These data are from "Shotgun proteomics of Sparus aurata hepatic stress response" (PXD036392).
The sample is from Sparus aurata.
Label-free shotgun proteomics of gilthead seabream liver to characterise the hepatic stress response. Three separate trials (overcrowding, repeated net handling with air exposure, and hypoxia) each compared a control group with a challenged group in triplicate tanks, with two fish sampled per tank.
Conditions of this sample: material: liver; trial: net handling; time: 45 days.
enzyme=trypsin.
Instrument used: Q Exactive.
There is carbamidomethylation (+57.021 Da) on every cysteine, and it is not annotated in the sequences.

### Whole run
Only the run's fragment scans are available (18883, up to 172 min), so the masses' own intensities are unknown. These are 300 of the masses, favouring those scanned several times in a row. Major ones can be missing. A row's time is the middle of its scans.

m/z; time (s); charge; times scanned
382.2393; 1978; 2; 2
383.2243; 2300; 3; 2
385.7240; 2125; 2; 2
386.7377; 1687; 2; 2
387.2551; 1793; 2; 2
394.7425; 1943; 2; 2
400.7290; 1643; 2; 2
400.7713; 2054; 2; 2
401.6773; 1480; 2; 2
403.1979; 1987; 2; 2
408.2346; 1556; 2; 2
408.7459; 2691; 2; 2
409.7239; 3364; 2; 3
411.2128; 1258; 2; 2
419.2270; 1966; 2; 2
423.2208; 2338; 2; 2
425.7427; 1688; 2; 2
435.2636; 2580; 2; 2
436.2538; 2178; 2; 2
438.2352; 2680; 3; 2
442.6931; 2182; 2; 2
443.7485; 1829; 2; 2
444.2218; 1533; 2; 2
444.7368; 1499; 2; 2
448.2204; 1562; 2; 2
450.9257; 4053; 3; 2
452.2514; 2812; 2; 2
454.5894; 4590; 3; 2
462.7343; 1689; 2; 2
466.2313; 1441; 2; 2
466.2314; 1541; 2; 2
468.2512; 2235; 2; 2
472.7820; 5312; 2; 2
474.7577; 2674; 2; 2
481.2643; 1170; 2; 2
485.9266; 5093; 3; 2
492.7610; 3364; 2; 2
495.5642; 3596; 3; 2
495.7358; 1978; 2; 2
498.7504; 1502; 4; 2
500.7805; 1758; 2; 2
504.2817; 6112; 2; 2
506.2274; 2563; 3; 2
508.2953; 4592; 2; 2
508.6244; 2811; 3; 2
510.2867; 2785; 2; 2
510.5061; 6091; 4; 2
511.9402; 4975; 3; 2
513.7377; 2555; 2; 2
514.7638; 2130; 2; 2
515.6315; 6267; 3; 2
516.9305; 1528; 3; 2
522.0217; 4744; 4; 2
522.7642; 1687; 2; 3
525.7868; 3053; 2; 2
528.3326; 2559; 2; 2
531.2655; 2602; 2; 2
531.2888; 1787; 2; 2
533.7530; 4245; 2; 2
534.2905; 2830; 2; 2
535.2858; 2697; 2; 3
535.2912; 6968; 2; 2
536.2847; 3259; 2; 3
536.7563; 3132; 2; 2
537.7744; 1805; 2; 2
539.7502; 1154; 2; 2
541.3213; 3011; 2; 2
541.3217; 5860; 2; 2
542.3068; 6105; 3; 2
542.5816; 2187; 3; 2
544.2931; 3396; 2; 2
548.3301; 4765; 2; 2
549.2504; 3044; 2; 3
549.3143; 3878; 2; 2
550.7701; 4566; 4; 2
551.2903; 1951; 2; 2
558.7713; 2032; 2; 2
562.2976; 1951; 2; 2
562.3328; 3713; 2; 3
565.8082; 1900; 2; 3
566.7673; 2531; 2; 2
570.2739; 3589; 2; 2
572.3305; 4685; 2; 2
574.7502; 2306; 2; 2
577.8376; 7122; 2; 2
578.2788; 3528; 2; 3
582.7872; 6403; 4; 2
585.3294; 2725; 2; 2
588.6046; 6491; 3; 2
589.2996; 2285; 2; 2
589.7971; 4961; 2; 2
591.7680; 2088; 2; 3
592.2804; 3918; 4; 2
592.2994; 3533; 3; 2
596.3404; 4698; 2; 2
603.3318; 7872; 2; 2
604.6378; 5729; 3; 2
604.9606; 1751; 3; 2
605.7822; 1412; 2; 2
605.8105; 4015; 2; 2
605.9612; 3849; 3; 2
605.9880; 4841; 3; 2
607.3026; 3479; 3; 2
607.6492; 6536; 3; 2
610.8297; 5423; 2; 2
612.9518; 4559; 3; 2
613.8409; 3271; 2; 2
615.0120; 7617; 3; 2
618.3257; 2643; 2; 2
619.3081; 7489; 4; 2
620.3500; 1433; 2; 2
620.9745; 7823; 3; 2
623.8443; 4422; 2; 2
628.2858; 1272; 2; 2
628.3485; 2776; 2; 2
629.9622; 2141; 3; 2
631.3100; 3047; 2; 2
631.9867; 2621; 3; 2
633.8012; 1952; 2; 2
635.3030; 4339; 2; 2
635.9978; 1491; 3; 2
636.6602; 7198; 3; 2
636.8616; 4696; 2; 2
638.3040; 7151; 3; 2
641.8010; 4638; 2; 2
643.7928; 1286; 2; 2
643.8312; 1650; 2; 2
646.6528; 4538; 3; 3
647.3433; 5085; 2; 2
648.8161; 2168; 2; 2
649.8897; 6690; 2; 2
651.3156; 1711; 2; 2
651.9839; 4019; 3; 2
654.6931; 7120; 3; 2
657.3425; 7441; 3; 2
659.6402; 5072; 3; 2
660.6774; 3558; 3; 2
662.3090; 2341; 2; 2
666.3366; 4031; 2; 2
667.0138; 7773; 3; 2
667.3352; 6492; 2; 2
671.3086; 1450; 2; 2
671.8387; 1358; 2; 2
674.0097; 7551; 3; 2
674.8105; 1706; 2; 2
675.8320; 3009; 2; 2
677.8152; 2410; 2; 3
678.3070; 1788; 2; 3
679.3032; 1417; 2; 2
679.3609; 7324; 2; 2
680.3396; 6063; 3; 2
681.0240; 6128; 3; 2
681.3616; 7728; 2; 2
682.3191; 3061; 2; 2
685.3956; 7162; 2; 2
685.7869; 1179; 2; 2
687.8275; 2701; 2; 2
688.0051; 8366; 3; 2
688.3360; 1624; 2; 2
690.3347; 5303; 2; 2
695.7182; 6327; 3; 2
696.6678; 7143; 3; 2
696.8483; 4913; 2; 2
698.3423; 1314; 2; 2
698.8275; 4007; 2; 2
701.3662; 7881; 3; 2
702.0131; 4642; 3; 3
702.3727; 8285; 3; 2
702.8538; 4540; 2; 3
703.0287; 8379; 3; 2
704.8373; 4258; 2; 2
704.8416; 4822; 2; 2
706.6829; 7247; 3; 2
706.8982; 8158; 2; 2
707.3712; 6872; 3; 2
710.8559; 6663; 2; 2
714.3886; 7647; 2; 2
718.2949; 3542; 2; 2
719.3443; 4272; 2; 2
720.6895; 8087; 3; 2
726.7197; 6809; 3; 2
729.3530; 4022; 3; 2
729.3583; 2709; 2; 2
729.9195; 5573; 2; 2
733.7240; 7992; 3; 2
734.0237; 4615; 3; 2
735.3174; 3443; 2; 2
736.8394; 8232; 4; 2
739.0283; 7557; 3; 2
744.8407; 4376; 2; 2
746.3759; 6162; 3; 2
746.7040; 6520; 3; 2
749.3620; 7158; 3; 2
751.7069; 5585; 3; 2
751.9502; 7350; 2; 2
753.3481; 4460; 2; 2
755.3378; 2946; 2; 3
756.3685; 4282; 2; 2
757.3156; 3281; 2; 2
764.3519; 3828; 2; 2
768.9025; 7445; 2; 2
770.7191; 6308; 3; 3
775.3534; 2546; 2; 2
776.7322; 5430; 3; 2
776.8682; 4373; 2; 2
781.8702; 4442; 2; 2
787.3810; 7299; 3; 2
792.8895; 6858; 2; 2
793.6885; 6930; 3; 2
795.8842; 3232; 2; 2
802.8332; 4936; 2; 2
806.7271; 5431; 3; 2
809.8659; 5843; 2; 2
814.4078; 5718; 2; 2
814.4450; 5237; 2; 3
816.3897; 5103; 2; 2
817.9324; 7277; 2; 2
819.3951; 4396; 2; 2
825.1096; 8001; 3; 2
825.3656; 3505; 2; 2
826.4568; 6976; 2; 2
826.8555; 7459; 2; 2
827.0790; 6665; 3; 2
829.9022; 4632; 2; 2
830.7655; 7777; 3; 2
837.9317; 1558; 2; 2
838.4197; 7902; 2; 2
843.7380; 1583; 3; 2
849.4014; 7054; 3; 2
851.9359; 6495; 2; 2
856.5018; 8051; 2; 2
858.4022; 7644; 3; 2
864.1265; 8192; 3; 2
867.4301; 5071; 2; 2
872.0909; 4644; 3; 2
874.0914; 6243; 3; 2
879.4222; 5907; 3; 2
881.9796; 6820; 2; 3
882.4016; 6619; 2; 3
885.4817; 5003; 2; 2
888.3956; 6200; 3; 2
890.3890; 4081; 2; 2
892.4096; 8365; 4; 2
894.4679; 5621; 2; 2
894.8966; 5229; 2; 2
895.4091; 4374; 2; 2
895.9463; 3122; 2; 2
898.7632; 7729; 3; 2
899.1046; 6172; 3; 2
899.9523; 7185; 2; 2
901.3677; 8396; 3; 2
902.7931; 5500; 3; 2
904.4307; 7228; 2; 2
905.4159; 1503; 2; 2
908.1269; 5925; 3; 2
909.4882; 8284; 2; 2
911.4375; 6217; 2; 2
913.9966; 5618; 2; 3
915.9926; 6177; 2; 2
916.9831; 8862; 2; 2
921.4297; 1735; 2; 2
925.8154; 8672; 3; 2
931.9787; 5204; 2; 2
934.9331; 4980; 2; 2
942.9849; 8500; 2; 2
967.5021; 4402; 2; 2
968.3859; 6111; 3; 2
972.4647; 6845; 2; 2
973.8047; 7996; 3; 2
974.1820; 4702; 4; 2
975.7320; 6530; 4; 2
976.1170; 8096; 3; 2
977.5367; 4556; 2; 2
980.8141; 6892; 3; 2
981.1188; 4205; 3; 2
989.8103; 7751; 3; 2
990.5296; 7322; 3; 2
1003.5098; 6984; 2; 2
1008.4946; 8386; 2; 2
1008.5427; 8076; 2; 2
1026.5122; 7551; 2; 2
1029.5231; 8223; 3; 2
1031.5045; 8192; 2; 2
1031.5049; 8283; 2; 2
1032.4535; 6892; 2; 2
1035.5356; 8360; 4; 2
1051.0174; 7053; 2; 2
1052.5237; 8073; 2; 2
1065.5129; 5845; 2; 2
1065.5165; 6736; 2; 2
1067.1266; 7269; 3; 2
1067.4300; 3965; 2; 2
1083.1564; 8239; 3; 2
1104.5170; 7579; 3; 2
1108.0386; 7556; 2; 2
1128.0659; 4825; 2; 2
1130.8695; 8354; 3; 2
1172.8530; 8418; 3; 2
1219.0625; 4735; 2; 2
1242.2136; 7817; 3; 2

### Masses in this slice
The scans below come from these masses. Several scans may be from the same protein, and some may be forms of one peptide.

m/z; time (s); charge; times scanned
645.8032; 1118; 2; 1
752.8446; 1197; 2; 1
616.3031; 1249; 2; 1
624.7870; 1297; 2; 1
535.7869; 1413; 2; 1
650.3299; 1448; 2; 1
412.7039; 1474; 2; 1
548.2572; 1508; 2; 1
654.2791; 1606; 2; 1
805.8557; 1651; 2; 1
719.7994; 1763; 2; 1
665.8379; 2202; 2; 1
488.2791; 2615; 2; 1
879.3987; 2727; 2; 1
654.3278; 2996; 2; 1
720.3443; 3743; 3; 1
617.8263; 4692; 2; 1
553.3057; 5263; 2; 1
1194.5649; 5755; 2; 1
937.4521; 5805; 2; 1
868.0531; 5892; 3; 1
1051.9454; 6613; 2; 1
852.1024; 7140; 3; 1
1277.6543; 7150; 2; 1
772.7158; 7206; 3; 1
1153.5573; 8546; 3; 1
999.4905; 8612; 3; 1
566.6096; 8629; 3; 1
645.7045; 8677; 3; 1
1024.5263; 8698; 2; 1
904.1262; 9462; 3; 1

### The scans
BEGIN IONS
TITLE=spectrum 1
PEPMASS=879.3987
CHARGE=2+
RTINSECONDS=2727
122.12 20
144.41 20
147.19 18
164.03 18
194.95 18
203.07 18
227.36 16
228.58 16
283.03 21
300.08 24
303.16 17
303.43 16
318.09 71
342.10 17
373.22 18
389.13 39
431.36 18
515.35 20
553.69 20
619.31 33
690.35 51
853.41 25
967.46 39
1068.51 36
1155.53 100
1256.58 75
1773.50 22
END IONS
Ion assignments:
619.31 → y5
690.35 → y6
853.41 → y7
967.46 → y8
1068.51 → y9
1155.53 → y10
1256.58 → y11
203.07 → b2
318.09 → b3
389.13 → b4
300.08 → b3-18
Assignment: DSDALTSTNYASQTQR
Certainty: firm, 99%

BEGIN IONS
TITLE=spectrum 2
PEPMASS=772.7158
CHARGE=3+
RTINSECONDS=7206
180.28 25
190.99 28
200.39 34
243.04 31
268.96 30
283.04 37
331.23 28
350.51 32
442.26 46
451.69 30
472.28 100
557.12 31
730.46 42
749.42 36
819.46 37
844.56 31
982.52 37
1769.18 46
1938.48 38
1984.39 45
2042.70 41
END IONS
Ion assignments:
472.28 → y4
819.46 → y7
982.52 → y8
Assignment: GNDQIRFELTCYALYPEVK
Certainty: tentative, 60%

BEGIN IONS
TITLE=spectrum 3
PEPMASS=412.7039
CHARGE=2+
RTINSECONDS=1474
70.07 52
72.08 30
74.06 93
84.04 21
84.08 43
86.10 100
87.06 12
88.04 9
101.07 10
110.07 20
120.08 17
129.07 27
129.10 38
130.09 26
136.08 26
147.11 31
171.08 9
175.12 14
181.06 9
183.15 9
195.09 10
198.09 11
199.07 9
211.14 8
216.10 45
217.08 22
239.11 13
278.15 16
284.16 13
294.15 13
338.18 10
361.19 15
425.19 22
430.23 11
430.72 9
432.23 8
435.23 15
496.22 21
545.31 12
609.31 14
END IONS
Ion assignments:
147.11 → y1
278.15 → y2
425.19 → y3
496.22 → y4
609.31 → y5
216.10 → b2
129.10 → y1-18
130.09 → y1-17
361.19 → y3-64
432.23 → y4-64
545.31 → y5-64
198.09 → b2-18
199.07 → b2-17
74.06 → a1
84.08 → imm K-17
86.10 → imm L/I
87.06 → imm N
Assignment: TNLAM(ox)MK
Certainty: good, 90%

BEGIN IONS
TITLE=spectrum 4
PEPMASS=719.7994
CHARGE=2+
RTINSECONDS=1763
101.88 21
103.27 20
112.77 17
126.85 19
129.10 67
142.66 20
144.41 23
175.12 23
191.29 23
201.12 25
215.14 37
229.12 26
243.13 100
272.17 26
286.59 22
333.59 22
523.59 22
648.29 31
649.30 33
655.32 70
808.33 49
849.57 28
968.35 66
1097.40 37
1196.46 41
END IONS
Ion assignments:
175.12 → y1
648.29 → y6
808.33 → y7
968.35 → y8
1097.40 → y9
1196.46 → y10
243.13 → b2
215.14 → a2
201.12 → internal EV-28
229.12 → internal EV
Assignment: IEVECCSAEEGR
Certainty: firm, 99%

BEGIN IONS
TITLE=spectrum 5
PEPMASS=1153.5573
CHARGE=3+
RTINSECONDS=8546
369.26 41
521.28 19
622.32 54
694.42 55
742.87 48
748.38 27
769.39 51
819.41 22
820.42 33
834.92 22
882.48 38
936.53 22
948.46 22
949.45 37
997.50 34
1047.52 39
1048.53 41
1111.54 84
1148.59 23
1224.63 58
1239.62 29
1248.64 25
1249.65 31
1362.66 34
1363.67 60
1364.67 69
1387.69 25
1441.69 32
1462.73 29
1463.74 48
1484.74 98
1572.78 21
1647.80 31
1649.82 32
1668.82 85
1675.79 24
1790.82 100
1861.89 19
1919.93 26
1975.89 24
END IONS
Ion assignments:
521.28 → y4
622.32 → y5
769.39 → y6
882.48 → y7
997.50 → y8
1111.54 → y9
1224.63 → y10
1387.69 → y11
1484.74 → y12
742.87 → y12(2+)
1668.82 → y14
834.92 → y14(2+)
369.26 → b3
694.42 → b6
936.53 → b8
1239.62 → b11
1441.69 → b13
1675.79 → b15
1790.82 → b16
1647.80 → a15
Assignment: VIRPLDNQSESSDSFDPSPYINDLFTCTIK
Certainty: firm, 99%

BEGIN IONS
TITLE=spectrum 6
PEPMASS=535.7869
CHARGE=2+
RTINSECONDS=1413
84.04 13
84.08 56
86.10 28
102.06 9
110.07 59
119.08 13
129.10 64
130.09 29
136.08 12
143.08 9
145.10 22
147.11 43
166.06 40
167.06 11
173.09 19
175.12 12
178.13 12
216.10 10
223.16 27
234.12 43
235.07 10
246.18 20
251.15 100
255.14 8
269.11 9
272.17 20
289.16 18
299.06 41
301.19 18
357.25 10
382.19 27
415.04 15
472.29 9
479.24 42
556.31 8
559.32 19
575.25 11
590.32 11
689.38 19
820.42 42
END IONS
Ion assignments:
147.11 → y1
246.18 → y2
590.32 → y5
689.38 → y6
820.42 → y7
479.24 → y8(2+)
251.15 → b2
382.19 → b3
129.10 → y1-18
130.09 → y1-17
223.16 → a2
216.10 → internal TN
269.11 → internal HM
84.04 → imm E-18
84.08 → imm K-17
86.10 → imm L/I
102.06 → imm E
110.07 → imm H
Assignment: LHMVTNEVK
Certainty: firm, 99%

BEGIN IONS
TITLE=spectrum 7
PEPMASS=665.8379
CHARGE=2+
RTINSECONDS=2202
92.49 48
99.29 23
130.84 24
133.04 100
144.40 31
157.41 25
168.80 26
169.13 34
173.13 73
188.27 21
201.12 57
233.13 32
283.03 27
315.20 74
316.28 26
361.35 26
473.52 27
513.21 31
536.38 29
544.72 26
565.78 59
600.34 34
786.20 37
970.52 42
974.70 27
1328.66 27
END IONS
Ion assignments:
315.20 → y3
600.34 → y6
970.52 → y10
565.78 → y11(2+)
201.12 → b2
173.13 → a2
133.04 → imm C(cam)
Assignment: TVCPSSVDVAPAK
Certainty: good, 90%

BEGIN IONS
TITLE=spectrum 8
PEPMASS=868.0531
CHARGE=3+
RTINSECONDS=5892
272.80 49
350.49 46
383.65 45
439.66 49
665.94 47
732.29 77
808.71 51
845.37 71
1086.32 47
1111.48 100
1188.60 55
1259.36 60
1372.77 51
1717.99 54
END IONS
Ion assignments:
732.29 → y5
845.37 → y6
1111.48 → b10
Assignment: (pyro)-QPSMDDRANLPYTDAVIHECMR
Certainty: tentative, 60%

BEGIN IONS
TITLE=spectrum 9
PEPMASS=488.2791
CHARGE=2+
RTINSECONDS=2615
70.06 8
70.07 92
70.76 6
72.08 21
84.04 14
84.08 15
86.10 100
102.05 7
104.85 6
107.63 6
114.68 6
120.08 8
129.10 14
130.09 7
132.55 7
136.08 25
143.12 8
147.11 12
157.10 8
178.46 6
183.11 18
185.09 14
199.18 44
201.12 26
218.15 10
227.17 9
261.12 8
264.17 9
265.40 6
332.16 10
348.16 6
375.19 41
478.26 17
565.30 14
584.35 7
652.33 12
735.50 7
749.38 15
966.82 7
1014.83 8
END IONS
Ion assignments:
147.11 → y1
218.15 → y2
478.26 → y4
565.30 → y5
652.33 → y6
749.38 → y7
375.19 → y7(2+)
227.17 → b2
129.10 → y1-18
130.09 → y1-17
201.12 → y2-17
199.18 → a2
157.10 → internal PS-28
185.09 → internal PS
261.12 → internal PY
332.16 → internal PYA
348.16 → internal SPY
70.07 → imm P
84.08 → imm K-17
86.10 → imm L/I
136.08 → imm Y
Assignment: LLPSSPYAK
Certainty: firm, 99%

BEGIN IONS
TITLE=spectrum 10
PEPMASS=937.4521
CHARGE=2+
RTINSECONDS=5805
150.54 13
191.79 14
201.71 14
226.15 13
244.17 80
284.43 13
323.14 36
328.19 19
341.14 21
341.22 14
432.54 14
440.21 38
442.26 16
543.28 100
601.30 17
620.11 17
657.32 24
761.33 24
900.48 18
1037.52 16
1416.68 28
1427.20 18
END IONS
Ion assignments:
244.17 → y2
543.28 → y5
900.48 → y8
1416.68 → y13
226.15 → y2-18
341.14 → b4-18
440.21 → b5-18
657.32 → internal PFIPSD
Assignment: EGATVLCGGEPFIPSDPK
Certainty: tentative, 60%

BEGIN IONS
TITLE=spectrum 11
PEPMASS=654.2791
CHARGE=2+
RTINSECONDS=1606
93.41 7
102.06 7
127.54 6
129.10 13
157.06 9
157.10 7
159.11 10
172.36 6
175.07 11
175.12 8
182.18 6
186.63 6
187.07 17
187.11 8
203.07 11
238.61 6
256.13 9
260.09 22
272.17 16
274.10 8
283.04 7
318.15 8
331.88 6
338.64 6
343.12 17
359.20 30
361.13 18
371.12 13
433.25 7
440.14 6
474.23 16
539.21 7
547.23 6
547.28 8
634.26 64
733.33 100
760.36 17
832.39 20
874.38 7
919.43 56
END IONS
Ion assignments:
175.12 → y1
272.17 → y2
359.20 → y3
474.23 → y4
634.26 → y5
733.33 → y6
832.39 → y7
919.43 → y8
203.07 → b2
260.09 → b3
371.12 → b4-18
175.07 → a2
159.11 → internal SV-28
187.07 → internal GE
187.11 → internal SV
274.10 → internal GES
102.06 → imm E
Assignment: SDGESVVCDSPR
Certainty: firm, 99%

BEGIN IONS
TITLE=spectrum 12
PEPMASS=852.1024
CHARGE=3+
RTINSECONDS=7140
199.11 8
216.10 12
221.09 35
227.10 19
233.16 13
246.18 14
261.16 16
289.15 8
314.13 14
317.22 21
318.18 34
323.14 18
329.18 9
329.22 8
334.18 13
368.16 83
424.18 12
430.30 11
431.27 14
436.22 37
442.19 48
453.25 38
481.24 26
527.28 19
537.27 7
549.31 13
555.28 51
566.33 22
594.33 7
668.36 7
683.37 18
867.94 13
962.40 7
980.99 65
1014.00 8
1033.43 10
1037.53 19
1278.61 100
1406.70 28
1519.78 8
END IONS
Ion assignments:
246.18 → y2
317.22 → y3
430.30 → y4
1278.61 → y11
1406.70 → y12
1519.78 → y13
867.94 → y15(2+)
980.99 → y17(2+)
1037.53 → y18(2+)
221.09 → b2
368.16 → b3
481.24 → b4
594.33 → b5
453.25 → a4
566.33 → a5
199.11 → internal PT
216.10 → internal SQ
227.10 → internal PE
233.16 → internal FL-28
261.16 → internal FL
314.13 → internal PES
318.18 → internal GFL
329.18 → internal SQI
431.27 → internal GFLL
442.19 → internal PESQ
555.28 → internal PESQI
683.37 → internal PESQIK
Assignment: YGFLLPESQIKPTCEETMLAVK
Certainty: firm, 99%

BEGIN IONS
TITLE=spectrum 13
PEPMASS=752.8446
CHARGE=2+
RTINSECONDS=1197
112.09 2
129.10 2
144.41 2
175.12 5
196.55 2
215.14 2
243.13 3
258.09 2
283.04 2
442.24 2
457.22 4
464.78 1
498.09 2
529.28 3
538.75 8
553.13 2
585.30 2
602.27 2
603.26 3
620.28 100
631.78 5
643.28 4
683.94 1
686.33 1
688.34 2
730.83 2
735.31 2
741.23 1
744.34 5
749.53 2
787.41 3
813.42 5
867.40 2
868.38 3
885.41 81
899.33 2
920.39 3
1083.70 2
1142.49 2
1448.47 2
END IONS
Ion assignments:
175.12 → y1
620.28 → y5
735.31 → y6
920.39 → y8
538.75 → y9(2+)
631.78 → y11(2+)
243.13 → b2
585.30 → b5
885.41 → b8
1142.49 → b10
602.27 → y5-18
603.26 → y5-17
867.40 → b8-18
868.38 → b8-17
215.14 → a2
744.34 → parent-17(2+)
258.09 → internal PC
457.22 → internal ADRN
112.09 → imm R-17
Assignment: LEADRNADPCTSR
Certainty: firm, 99%

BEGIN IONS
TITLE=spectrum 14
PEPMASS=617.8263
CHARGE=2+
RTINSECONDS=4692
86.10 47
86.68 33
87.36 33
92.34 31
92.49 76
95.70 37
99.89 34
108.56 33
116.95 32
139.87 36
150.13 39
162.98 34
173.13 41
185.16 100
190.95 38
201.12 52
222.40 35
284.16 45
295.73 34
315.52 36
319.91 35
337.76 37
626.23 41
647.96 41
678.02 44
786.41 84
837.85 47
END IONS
Ion assignments:
786.41 → y7
201.12 → b2
284.16 → b3-18
173.13 → a2
86.10 → imm L/I
Assignment: TVTFPGLTDQR
Certainty: tentative, 60%

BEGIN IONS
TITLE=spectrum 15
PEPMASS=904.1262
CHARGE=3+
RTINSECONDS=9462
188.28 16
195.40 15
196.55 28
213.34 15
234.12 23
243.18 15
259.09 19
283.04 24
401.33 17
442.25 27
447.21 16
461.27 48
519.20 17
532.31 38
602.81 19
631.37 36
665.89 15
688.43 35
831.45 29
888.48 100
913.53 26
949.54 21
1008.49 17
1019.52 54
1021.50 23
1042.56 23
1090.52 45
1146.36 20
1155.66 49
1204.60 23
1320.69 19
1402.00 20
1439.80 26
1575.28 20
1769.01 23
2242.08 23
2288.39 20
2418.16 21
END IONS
Ion assignments:
461.27 → y4
532.31 → y5
631.37 → y6
831.45 → y8
888.48 → y9
1019.52 → y10
1320.69 → b13
1090.52 → b11-18
Assignment: GPGTSFEFALTIVEELMGAEVASQVK
Certainty: good, 90%

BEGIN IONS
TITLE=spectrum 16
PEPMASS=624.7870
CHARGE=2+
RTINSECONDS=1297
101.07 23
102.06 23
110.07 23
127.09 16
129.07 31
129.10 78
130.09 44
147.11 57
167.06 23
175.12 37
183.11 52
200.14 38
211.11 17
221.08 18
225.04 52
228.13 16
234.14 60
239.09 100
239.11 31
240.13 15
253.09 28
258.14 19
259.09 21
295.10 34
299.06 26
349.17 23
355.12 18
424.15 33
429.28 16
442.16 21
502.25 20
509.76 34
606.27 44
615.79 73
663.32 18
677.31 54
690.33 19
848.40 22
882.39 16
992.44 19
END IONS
Ion assignments:
147.11 → y1
234.14 → y2
349.17 → y3
606.27 → y6
677.31 → y7
992.44 → y10
129.10 → y1-18
130.09 → y1-17
239.11 → b2-18
355.12 → b3-17
442.16 → b4-17
882.39 → b9-18
101.07 → a1
Assignment: QQDSLAAADDSK
Certainty: firm, 99%

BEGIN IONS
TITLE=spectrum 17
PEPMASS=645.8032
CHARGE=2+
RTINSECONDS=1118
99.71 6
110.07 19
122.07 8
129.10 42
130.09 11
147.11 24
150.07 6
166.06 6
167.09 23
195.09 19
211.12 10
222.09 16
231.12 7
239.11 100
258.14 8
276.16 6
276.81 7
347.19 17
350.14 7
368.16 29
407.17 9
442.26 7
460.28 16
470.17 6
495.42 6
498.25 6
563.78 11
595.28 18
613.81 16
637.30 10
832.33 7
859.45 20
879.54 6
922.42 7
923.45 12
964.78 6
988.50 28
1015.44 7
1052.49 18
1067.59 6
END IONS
Ion assignments:
147.11 → y1
276.16 → y2
347.19 → y3
460.28 → y4
923.45 → y8
1052.49 → y9
595.28 → y10(2+)
239.11 → b2
368.16 → b3
129.10 → y1-18
130.09 → y1-17
258.14 → y2-18
442.26 → y4-18
859.45 → y8-64
988.50 → y9-64
350.14 → b3-18
407.17 → b7-18(2+)
211.12 → a2
613.81 → parent-64(2+)
637.30 → parent-17(2+)
110.07 → imm H
Assignment: THESM(ox)TQLAEK
Certainty: firm, 99%

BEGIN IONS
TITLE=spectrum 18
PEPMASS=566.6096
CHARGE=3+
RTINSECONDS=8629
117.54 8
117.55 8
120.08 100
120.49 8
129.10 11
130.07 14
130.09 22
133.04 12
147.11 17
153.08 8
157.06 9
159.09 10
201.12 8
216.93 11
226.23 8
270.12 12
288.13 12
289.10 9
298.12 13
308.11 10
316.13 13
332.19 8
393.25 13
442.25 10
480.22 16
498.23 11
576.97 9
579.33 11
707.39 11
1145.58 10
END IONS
Ion assignments:
147.11 → y1
393.25 → y3
579.33 → y4
707.39 → y5
316.13 → b2
129.10 → y1-18
130.09 → y1-17
298.12 → b2-18
498.23 → b4-18
288.13 → a2
201.12 → internal IS
289.10 → internal CQ
308.11 → internal FC
120.08 → imm F
133.04 → imm C(cam)
159.09 → imm W
Assignment: EWISPAFCQWFVK
Certainty: good, 90%

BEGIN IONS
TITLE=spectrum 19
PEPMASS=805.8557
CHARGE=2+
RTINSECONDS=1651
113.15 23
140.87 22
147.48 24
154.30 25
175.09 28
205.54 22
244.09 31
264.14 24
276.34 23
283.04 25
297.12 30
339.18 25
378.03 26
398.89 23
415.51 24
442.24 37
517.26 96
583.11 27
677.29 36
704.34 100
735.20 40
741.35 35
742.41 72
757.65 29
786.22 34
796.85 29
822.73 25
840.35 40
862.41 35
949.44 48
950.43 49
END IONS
Ion assignments:
517.26 → y5
677.29 → y6
840.35 → y7
297.12 → b3-17
796.85 → parent-18(2+)
Assignment: QQGATGEVYCPSGEK
Certainty: tentative, 60%

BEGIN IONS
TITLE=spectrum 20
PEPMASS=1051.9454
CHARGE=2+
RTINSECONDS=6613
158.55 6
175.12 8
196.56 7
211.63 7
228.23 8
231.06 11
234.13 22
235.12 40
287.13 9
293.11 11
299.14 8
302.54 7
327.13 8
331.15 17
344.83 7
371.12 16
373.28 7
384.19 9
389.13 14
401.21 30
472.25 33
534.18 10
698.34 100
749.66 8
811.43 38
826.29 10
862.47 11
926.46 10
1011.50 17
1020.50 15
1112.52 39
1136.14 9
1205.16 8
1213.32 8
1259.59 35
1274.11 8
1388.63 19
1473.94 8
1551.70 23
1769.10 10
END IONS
Ion assignments:
175.12 → y1
401.21 → y3
472.25 → y4
698.34 → y6
811.43 → y7
926.46 → y8
1112.52 → y10
1259.59 → y11
1388.63 → y12
1551.70 → y13
231.06 → b2
389.13 → b4
287.13 → y2-17
384.19 → y3-17
371.12 → b4-18
534.18 → b5-18
826.29 → b7-18
293.11 → internal YE
299.14 → internal YY-28
327.13 → internal YY
Assignment: DDGTYYEFGEDIPEAPER
Certainty: firm, 99%

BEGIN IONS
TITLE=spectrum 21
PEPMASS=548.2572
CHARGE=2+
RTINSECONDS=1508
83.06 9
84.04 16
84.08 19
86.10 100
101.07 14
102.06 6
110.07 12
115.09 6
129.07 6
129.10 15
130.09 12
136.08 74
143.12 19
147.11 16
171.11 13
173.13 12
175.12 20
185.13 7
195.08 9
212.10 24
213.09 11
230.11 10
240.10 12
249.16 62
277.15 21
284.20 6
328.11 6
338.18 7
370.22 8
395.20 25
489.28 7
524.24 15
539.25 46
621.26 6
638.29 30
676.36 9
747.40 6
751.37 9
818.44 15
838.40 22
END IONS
Ion assignments:
175.12 → y1
338.18 → y2
395.20 → y3
524.24 → y4
638.29 → y5
751.37 → y6
838.40 → y7
621.26 → y5-17
240.10 → b2-18
328.11 → b3-17
101.07 → a1
230.11 → a2
539.25 → parent-18(2+)
84.04 → imm E-18
86.10 → imm L/I
102.06 → imm E
136.08 → imm Y
Assignment: QESLNEGYR
Certainty: firm, 99%

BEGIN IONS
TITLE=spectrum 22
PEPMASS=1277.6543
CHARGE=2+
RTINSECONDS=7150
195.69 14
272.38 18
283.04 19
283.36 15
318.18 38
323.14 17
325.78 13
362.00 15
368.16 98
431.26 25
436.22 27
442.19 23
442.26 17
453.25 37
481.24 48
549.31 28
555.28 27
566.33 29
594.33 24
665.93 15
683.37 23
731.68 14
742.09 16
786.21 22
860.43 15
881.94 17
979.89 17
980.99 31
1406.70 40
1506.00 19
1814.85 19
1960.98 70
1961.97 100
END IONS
The same neutral mass as scan 12, at another charge and at about the same time. Recurring here: that scan's b3, b4, b5, y12 and y17(2+).
Ion assignments:
1406.70 → y12
1960.98 → y17
980.99 → y17(2+)
368.16 → b3
481.24 → b4
594.33 → b5
453.25 → a4
566.33 → a5
318.18 → internal GFL
431.26 → internal GFLL
442.19 → internal PESQ
555.28 → internal PESQI
683.37 → internal PESQIK
1961.97 → y17 isotope
Assignment: YGFLLPESQIKPTCEETMLAVK
Certainty: tentative, 60%

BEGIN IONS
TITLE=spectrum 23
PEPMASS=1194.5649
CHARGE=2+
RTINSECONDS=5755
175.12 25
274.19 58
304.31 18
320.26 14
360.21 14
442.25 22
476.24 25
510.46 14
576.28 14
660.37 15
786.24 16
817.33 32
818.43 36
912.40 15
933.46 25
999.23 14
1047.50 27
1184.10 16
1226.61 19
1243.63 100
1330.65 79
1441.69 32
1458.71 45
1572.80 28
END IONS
Ion assignments:
175.12 → y1
274.19 → y2
476.24 → y4
660.37 → y6
818.43 → y8
933.46 → y9
1047.50 → y10
1243.63 → y12
1330.65 → y13
1458.71 → y14
817.33 → b8
1226.61 → y12-17
1441.69 → y14-17
912.40 → b9-18
Assignment: DLSSDGNQLQSPVNDSAALSDVR
Certainty: firm, 99%

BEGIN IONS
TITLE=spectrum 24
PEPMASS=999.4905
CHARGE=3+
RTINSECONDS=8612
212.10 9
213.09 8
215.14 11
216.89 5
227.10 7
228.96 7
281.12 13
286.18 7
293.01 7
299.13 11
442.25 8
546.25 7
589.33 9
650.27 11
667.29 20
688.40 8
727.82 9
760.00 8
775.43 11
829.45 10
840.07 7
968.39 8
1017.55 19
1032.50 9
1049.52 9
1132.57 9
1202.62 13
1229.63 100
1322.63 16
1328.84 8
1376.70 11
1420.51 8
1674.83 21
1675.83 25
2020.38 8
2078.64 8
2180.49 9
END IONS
Ion assignments:
589.33 → y5
688.40 → y6
775.43 → y7
1017.55 → y9
1132.57 → y10
1229.63 → y11
1376.70 → y12
1674.83 → y15
667.29 → b6
1049.52 → b10
1322.63 → b12
650.27 → b6-17
1032.50 → b10-17
212.10 → internal PN
213.09 → internal PD
281.12 → internal PNS-18
286.18 → internal VSV
299.13 → internal PNS
1675.83 → y15 isotope
Assignment: QGHTGWPVSVICPNSFPDIESVTEALR
Certainty: good, 90%

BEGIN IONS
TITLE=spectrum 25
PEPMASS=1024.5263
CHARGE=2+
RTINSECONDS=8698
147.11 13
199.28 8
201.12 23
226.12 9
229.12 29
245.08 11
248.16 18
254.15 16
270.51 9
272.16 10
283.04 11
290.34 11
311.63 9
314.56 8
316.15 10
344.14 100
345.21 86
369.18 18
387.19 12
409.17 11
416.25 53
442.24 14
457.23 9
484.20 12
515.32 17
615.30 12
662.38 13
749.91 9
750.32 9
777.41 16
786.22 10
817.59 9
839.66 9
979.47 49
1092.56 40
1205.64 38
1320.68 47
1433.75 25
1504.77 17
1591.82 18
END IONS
Ion assignments:
147.11 → y1
248.16 → y2
345.21 → y3
416.25 → y4
515.32 → y5
662.38 → y6
777.41 → y7
979.47 → y9
1092.56 → y10
1205.64 → y11
1320.68 → y12
1433.75 → y13
1504.77 → y14
1591.82 → y15
229.12 → b2
344.14 → b3
457.23 → b4
615.30 → b6
201.12 → a2
316.15 → a3
245.08 → internal ED
254.15 → internal LSA-18
272.16 → internal LSA
387.19 → internal DLSA
Assignment: VEDLSALDLLSDDFVAPTK
Certainty: firm, 99%

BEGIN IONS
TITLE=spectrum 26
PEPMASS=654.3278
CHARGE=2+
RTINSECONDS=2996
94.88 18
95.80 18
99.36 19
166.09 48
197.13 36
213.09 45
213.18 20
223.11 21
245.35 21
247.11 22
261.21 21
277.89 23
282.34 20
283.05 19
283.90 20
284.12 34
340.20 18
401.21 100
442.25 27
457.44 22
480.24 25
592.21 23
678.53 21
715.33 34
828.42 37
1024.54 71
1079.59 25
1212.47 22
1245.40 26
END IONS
Ion assignments:
401.21 → y3
715.33 → y7
828.42 → y8
1024.54 → y10
213.09 → b2
284.12 → b3
480.24 → b5
197.13 → internal PV
Assignment: PDAPVLAAGDPER
Certainty: fair, 70%

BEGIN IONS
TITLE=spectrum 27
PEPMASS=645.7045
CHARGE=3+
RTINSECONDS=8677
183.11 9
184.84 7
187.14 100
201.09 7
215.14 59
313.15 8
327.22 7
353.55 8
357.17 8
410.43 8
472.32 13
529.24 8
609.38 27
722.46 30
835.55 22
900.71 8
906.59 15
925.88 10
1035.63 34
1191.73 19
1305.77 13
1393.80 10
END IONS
Ion assignments:
472.32 → y4
609.38 → y5
722.46 → y6
835.55 → y7
906.59 → y8
1035.63 → y9
1191.73 → y11
1305.77 → y12
215.14 → b2
187.14 → a2
201.09 → internal EA
Assignment: TLVTQSNGVEALIHAILR
Certainty: firm, 99%

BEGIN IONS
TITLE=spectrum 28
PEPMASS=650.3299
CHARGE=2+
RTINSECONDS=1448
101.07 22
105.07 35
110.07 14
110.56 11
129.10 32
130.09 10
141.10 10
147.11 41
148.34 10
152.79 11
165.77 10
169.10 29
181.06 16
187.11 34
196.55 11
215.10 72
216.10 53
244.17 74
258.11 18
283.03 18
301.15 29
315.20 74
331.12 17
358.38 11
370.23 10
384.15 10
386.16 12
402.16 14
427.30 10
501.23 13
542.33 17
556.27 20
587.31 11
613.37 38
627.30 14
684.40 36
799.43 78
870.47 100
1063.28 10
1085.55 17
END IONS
Ion assignments:
147.11 → y1
244.17 → y2
315.20 → y3
542.33 → y5
613.37 → y6
684.40 → y7
799.43 → y8
870.47 → y9
1085.55 → y11
215.10 → b2
501.23 → b5
129.10 → y1-18
130.09 → y1-17
187.11 → a2
141.10 → internal AP-28
169.10 → internal AP
216.10 → internal SQ
258.11 → internal ADA
331.12 → internal DSQ
386.16 → internal QADA
402.16 → internal DSQA
101.07 → imm Q
Assignment: VDSQADAAQVAPK
Certainty: firm, 99%

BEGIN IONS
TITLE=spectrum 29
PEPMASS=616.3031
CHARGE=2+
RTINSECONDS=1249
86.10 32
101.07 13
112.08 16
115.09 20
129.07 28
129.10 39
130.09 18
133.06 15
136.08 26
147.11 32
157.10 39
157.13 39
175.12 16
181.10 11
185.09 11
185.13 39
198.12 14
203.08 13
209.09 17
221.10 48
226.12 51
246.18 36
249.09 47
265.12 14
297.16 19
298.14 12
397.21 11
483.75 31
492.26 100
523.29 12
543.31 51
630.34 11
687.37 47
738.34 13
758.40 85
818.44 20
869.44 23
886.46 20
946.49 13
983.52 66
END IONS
Ion assignments:
147.11 → y1
246.18 → y2
543.31 → y5
630.34 → y6
687.37 → y7
758.40 → y8
886.46 → y9
983.52 → y10
492.26 → y10(2+)
249.09 → b2
129.10 → y1-18
130.09 → y1-17
869.44 → y9-17
483.75 → y10-17(2+)
185.09 → b2-64
221.10 → a2
129.07 → internal AG
198.12 → internal PQ-28
226.12 → internal PQ
297.16 → internal PQA
298.14 → internal PAE
397.21 → internal PAEV
101.07 → imm Q
Assignment: M(ox)TPQAGSPAEVK
Certainty: firm, 99%

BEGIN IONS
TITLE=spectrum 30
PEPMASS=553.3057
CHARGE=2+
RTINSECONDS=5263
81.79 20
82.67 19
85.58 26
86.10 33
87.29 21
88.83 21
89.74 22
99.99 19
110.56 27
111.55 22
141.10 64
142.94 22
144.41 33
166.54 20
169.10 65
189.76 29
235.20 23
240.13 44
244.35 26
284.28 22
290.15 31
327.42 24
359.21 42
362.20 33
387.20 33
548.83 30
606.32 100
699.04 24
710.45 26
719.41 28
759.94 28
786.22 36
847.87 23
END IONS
Ion assignments:
362.20 → y4
606.32 → y6
719.41 → y7
169.10 → b2
240.13 → b3
387.20 → b4
141.10 → a2
359.21 → a4
290.15 → internal AAF
86.10 → imm L/I
Assignment: PAAFIPFSAGK
Certainty: firm, 99%

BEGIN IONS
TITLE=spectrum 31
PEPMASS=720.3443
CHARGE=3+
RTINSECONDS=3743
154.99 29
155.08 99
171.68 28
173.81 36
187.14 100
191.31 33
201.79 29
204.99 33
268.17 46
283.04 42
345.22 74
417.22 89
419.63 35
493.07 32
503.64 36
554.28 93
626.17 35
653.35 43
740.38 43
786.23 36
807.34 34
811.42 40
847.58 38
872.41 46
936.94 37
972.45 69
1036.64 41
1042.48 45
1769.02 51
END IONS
Ion assignments:
417.22 → y4
554.28 → y5
653.35 → y6
740.38 → y7
811.42 → y8
1042.48 → y10
268.17 → internal PGL
Assignment: VVPGLYACGEAACASVHGANR
Certainty: good, 90%

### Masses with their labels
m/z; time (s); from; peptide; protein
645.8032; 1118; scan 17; THESM(ox)TQLAEK; Cytochrome P450, family 2, subfamily P, polypeptide 6 (A0A671V956)
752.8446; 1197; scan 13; LEADRNADPCTSR; Metalloendopeptidase (A0A671UHR6)
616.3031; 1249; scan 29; M(ox)TPQAGSPAEVK; COBLL1
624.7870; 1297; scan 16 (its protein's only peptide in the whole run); QQDSLAAADDSK; HIP1 (rests on one peptide)
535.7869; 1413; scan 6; LHMVTNEVK; ATP5PB
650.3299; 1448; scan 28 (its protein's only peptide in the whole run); VDSQADAAQVAPK; NEMF (rests on one peptide)
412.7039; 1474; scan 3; TNLAM(ox)MK; -
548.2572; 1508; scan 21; QESLNEGYR; HINT2
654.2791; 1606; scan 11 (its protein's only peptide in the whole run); SDGESVVCDSPR; Platelet glycoprotein Ib alpha chain-like (A0A671U3P0) (rests on one peptide)
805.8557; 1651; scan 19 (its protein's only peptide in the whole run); QQGATGEVYCPSGEK (uncertain); IRF2BP2, if the peptide is right (rests on one peptide)
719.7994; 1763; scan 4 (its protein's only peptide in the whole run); IEVECCSAEEGR; QPRT (rests on one peptide)
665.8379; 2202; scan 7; TVCPSSVDVAPAK; cast
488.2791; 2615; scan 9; LLPSSPYAK; GSTO1
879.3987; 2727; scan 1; DSDALTSTNYASQTQR; Multiple inositol polyphosphate phosphatase 1 (A0A671WVJ6)
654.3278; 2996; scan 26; PDAPVLAAGDPER (uncertain); Uncharacterized oxidoreductase YjmC-like (A0A671UD72), if the peptide is right
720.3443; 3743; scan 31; VVPGLYACGEAACASVHGANR; SDHA
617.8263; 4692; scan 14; TVTFPGLTDQR (uncertain); Multiple inositol polyphosphate phosphatase 1 (A0A671WVJ6), if the peptide is right
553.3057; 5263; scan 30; PAAFIPFSAGK; Cytochrome P450, family 2, subfamily P, polypeptide 6 (A0A671V956)
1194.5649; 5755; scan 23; DLSSDGNQLQSPVNDSAALSDVR; COBLL1
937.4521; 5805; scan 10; EGATVLCGGEPFIPSDPK (uncertain); aldh9a1b, if the peptide is right
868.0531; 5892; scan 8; (pyro)-QPSMDDRANLPYTDAVIHECMR (uncertain); Cytochrome P450, family 2, subfamily P, polypeptide 6 (A0A671V956), if the peptide is right
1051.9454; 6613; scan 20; DDGTYYEFGEDIPEAPER; NARS1
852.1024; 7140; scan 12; YGFLLPESQIKPTCEETMLAVK; CPB1
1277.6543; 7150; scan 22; YGFLLPESQIKPTCEETMLAVK (uncertain); CPB1, if the peptide is right
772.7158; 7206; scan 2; GNDQIRFELTCYALYPEVK (uncertain); ASS1, if the peptide is right
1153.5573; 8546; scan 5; VIRPLDNQSESSDSFDPSPYINDLFTCTIK; CAND1
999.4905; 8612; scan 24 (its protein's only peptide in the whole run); QGHTGWPVSVICPNSFPDIESVTEALR; Zgc:154075 (A0A671TKZ0) (rests on one peptide)
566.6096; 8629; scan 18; EWISPAFCQWFVK; CPB1
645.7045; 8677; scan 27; TLVTQSNGVEALIHAILR; JUP
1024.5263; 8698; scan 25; VEDLSALDLLSDDFVAPTK; cast
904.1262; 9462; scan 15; GPGTSFEFALTIVEELMGAEVASQVK; PARK7

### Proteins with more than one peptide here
- Scans 7 and 25: 2 peptides of Calpastatin (cast, A0A671UB59). These scans cover residues 669-687 and 707-719 of its 1064 residues.
- Scans 12 and 18: 2 peptides of Carboxypeptidase B (CPB1, A0A671XNG6). These scans cover residues 179-191 and 385-406 of its 417 residues. Scan 22 may belong here too.
- Scans 17 and 30: 2 peptides of Cytochrome P450, family 2, subfamily P, polypeptide 6 (LOC115591593, A0A671V956). These scans cover residues 89-99 and 461-471 of its 527 residues. Scan 8 may belong here too.
- Scans 23 and 29: 2 peptides of Cordon-bleu WH2 repeat protein like 1 (COBLL1, A0A671XJD6). These scans cover residues 489-511 and 816-827 of its 1053 residues.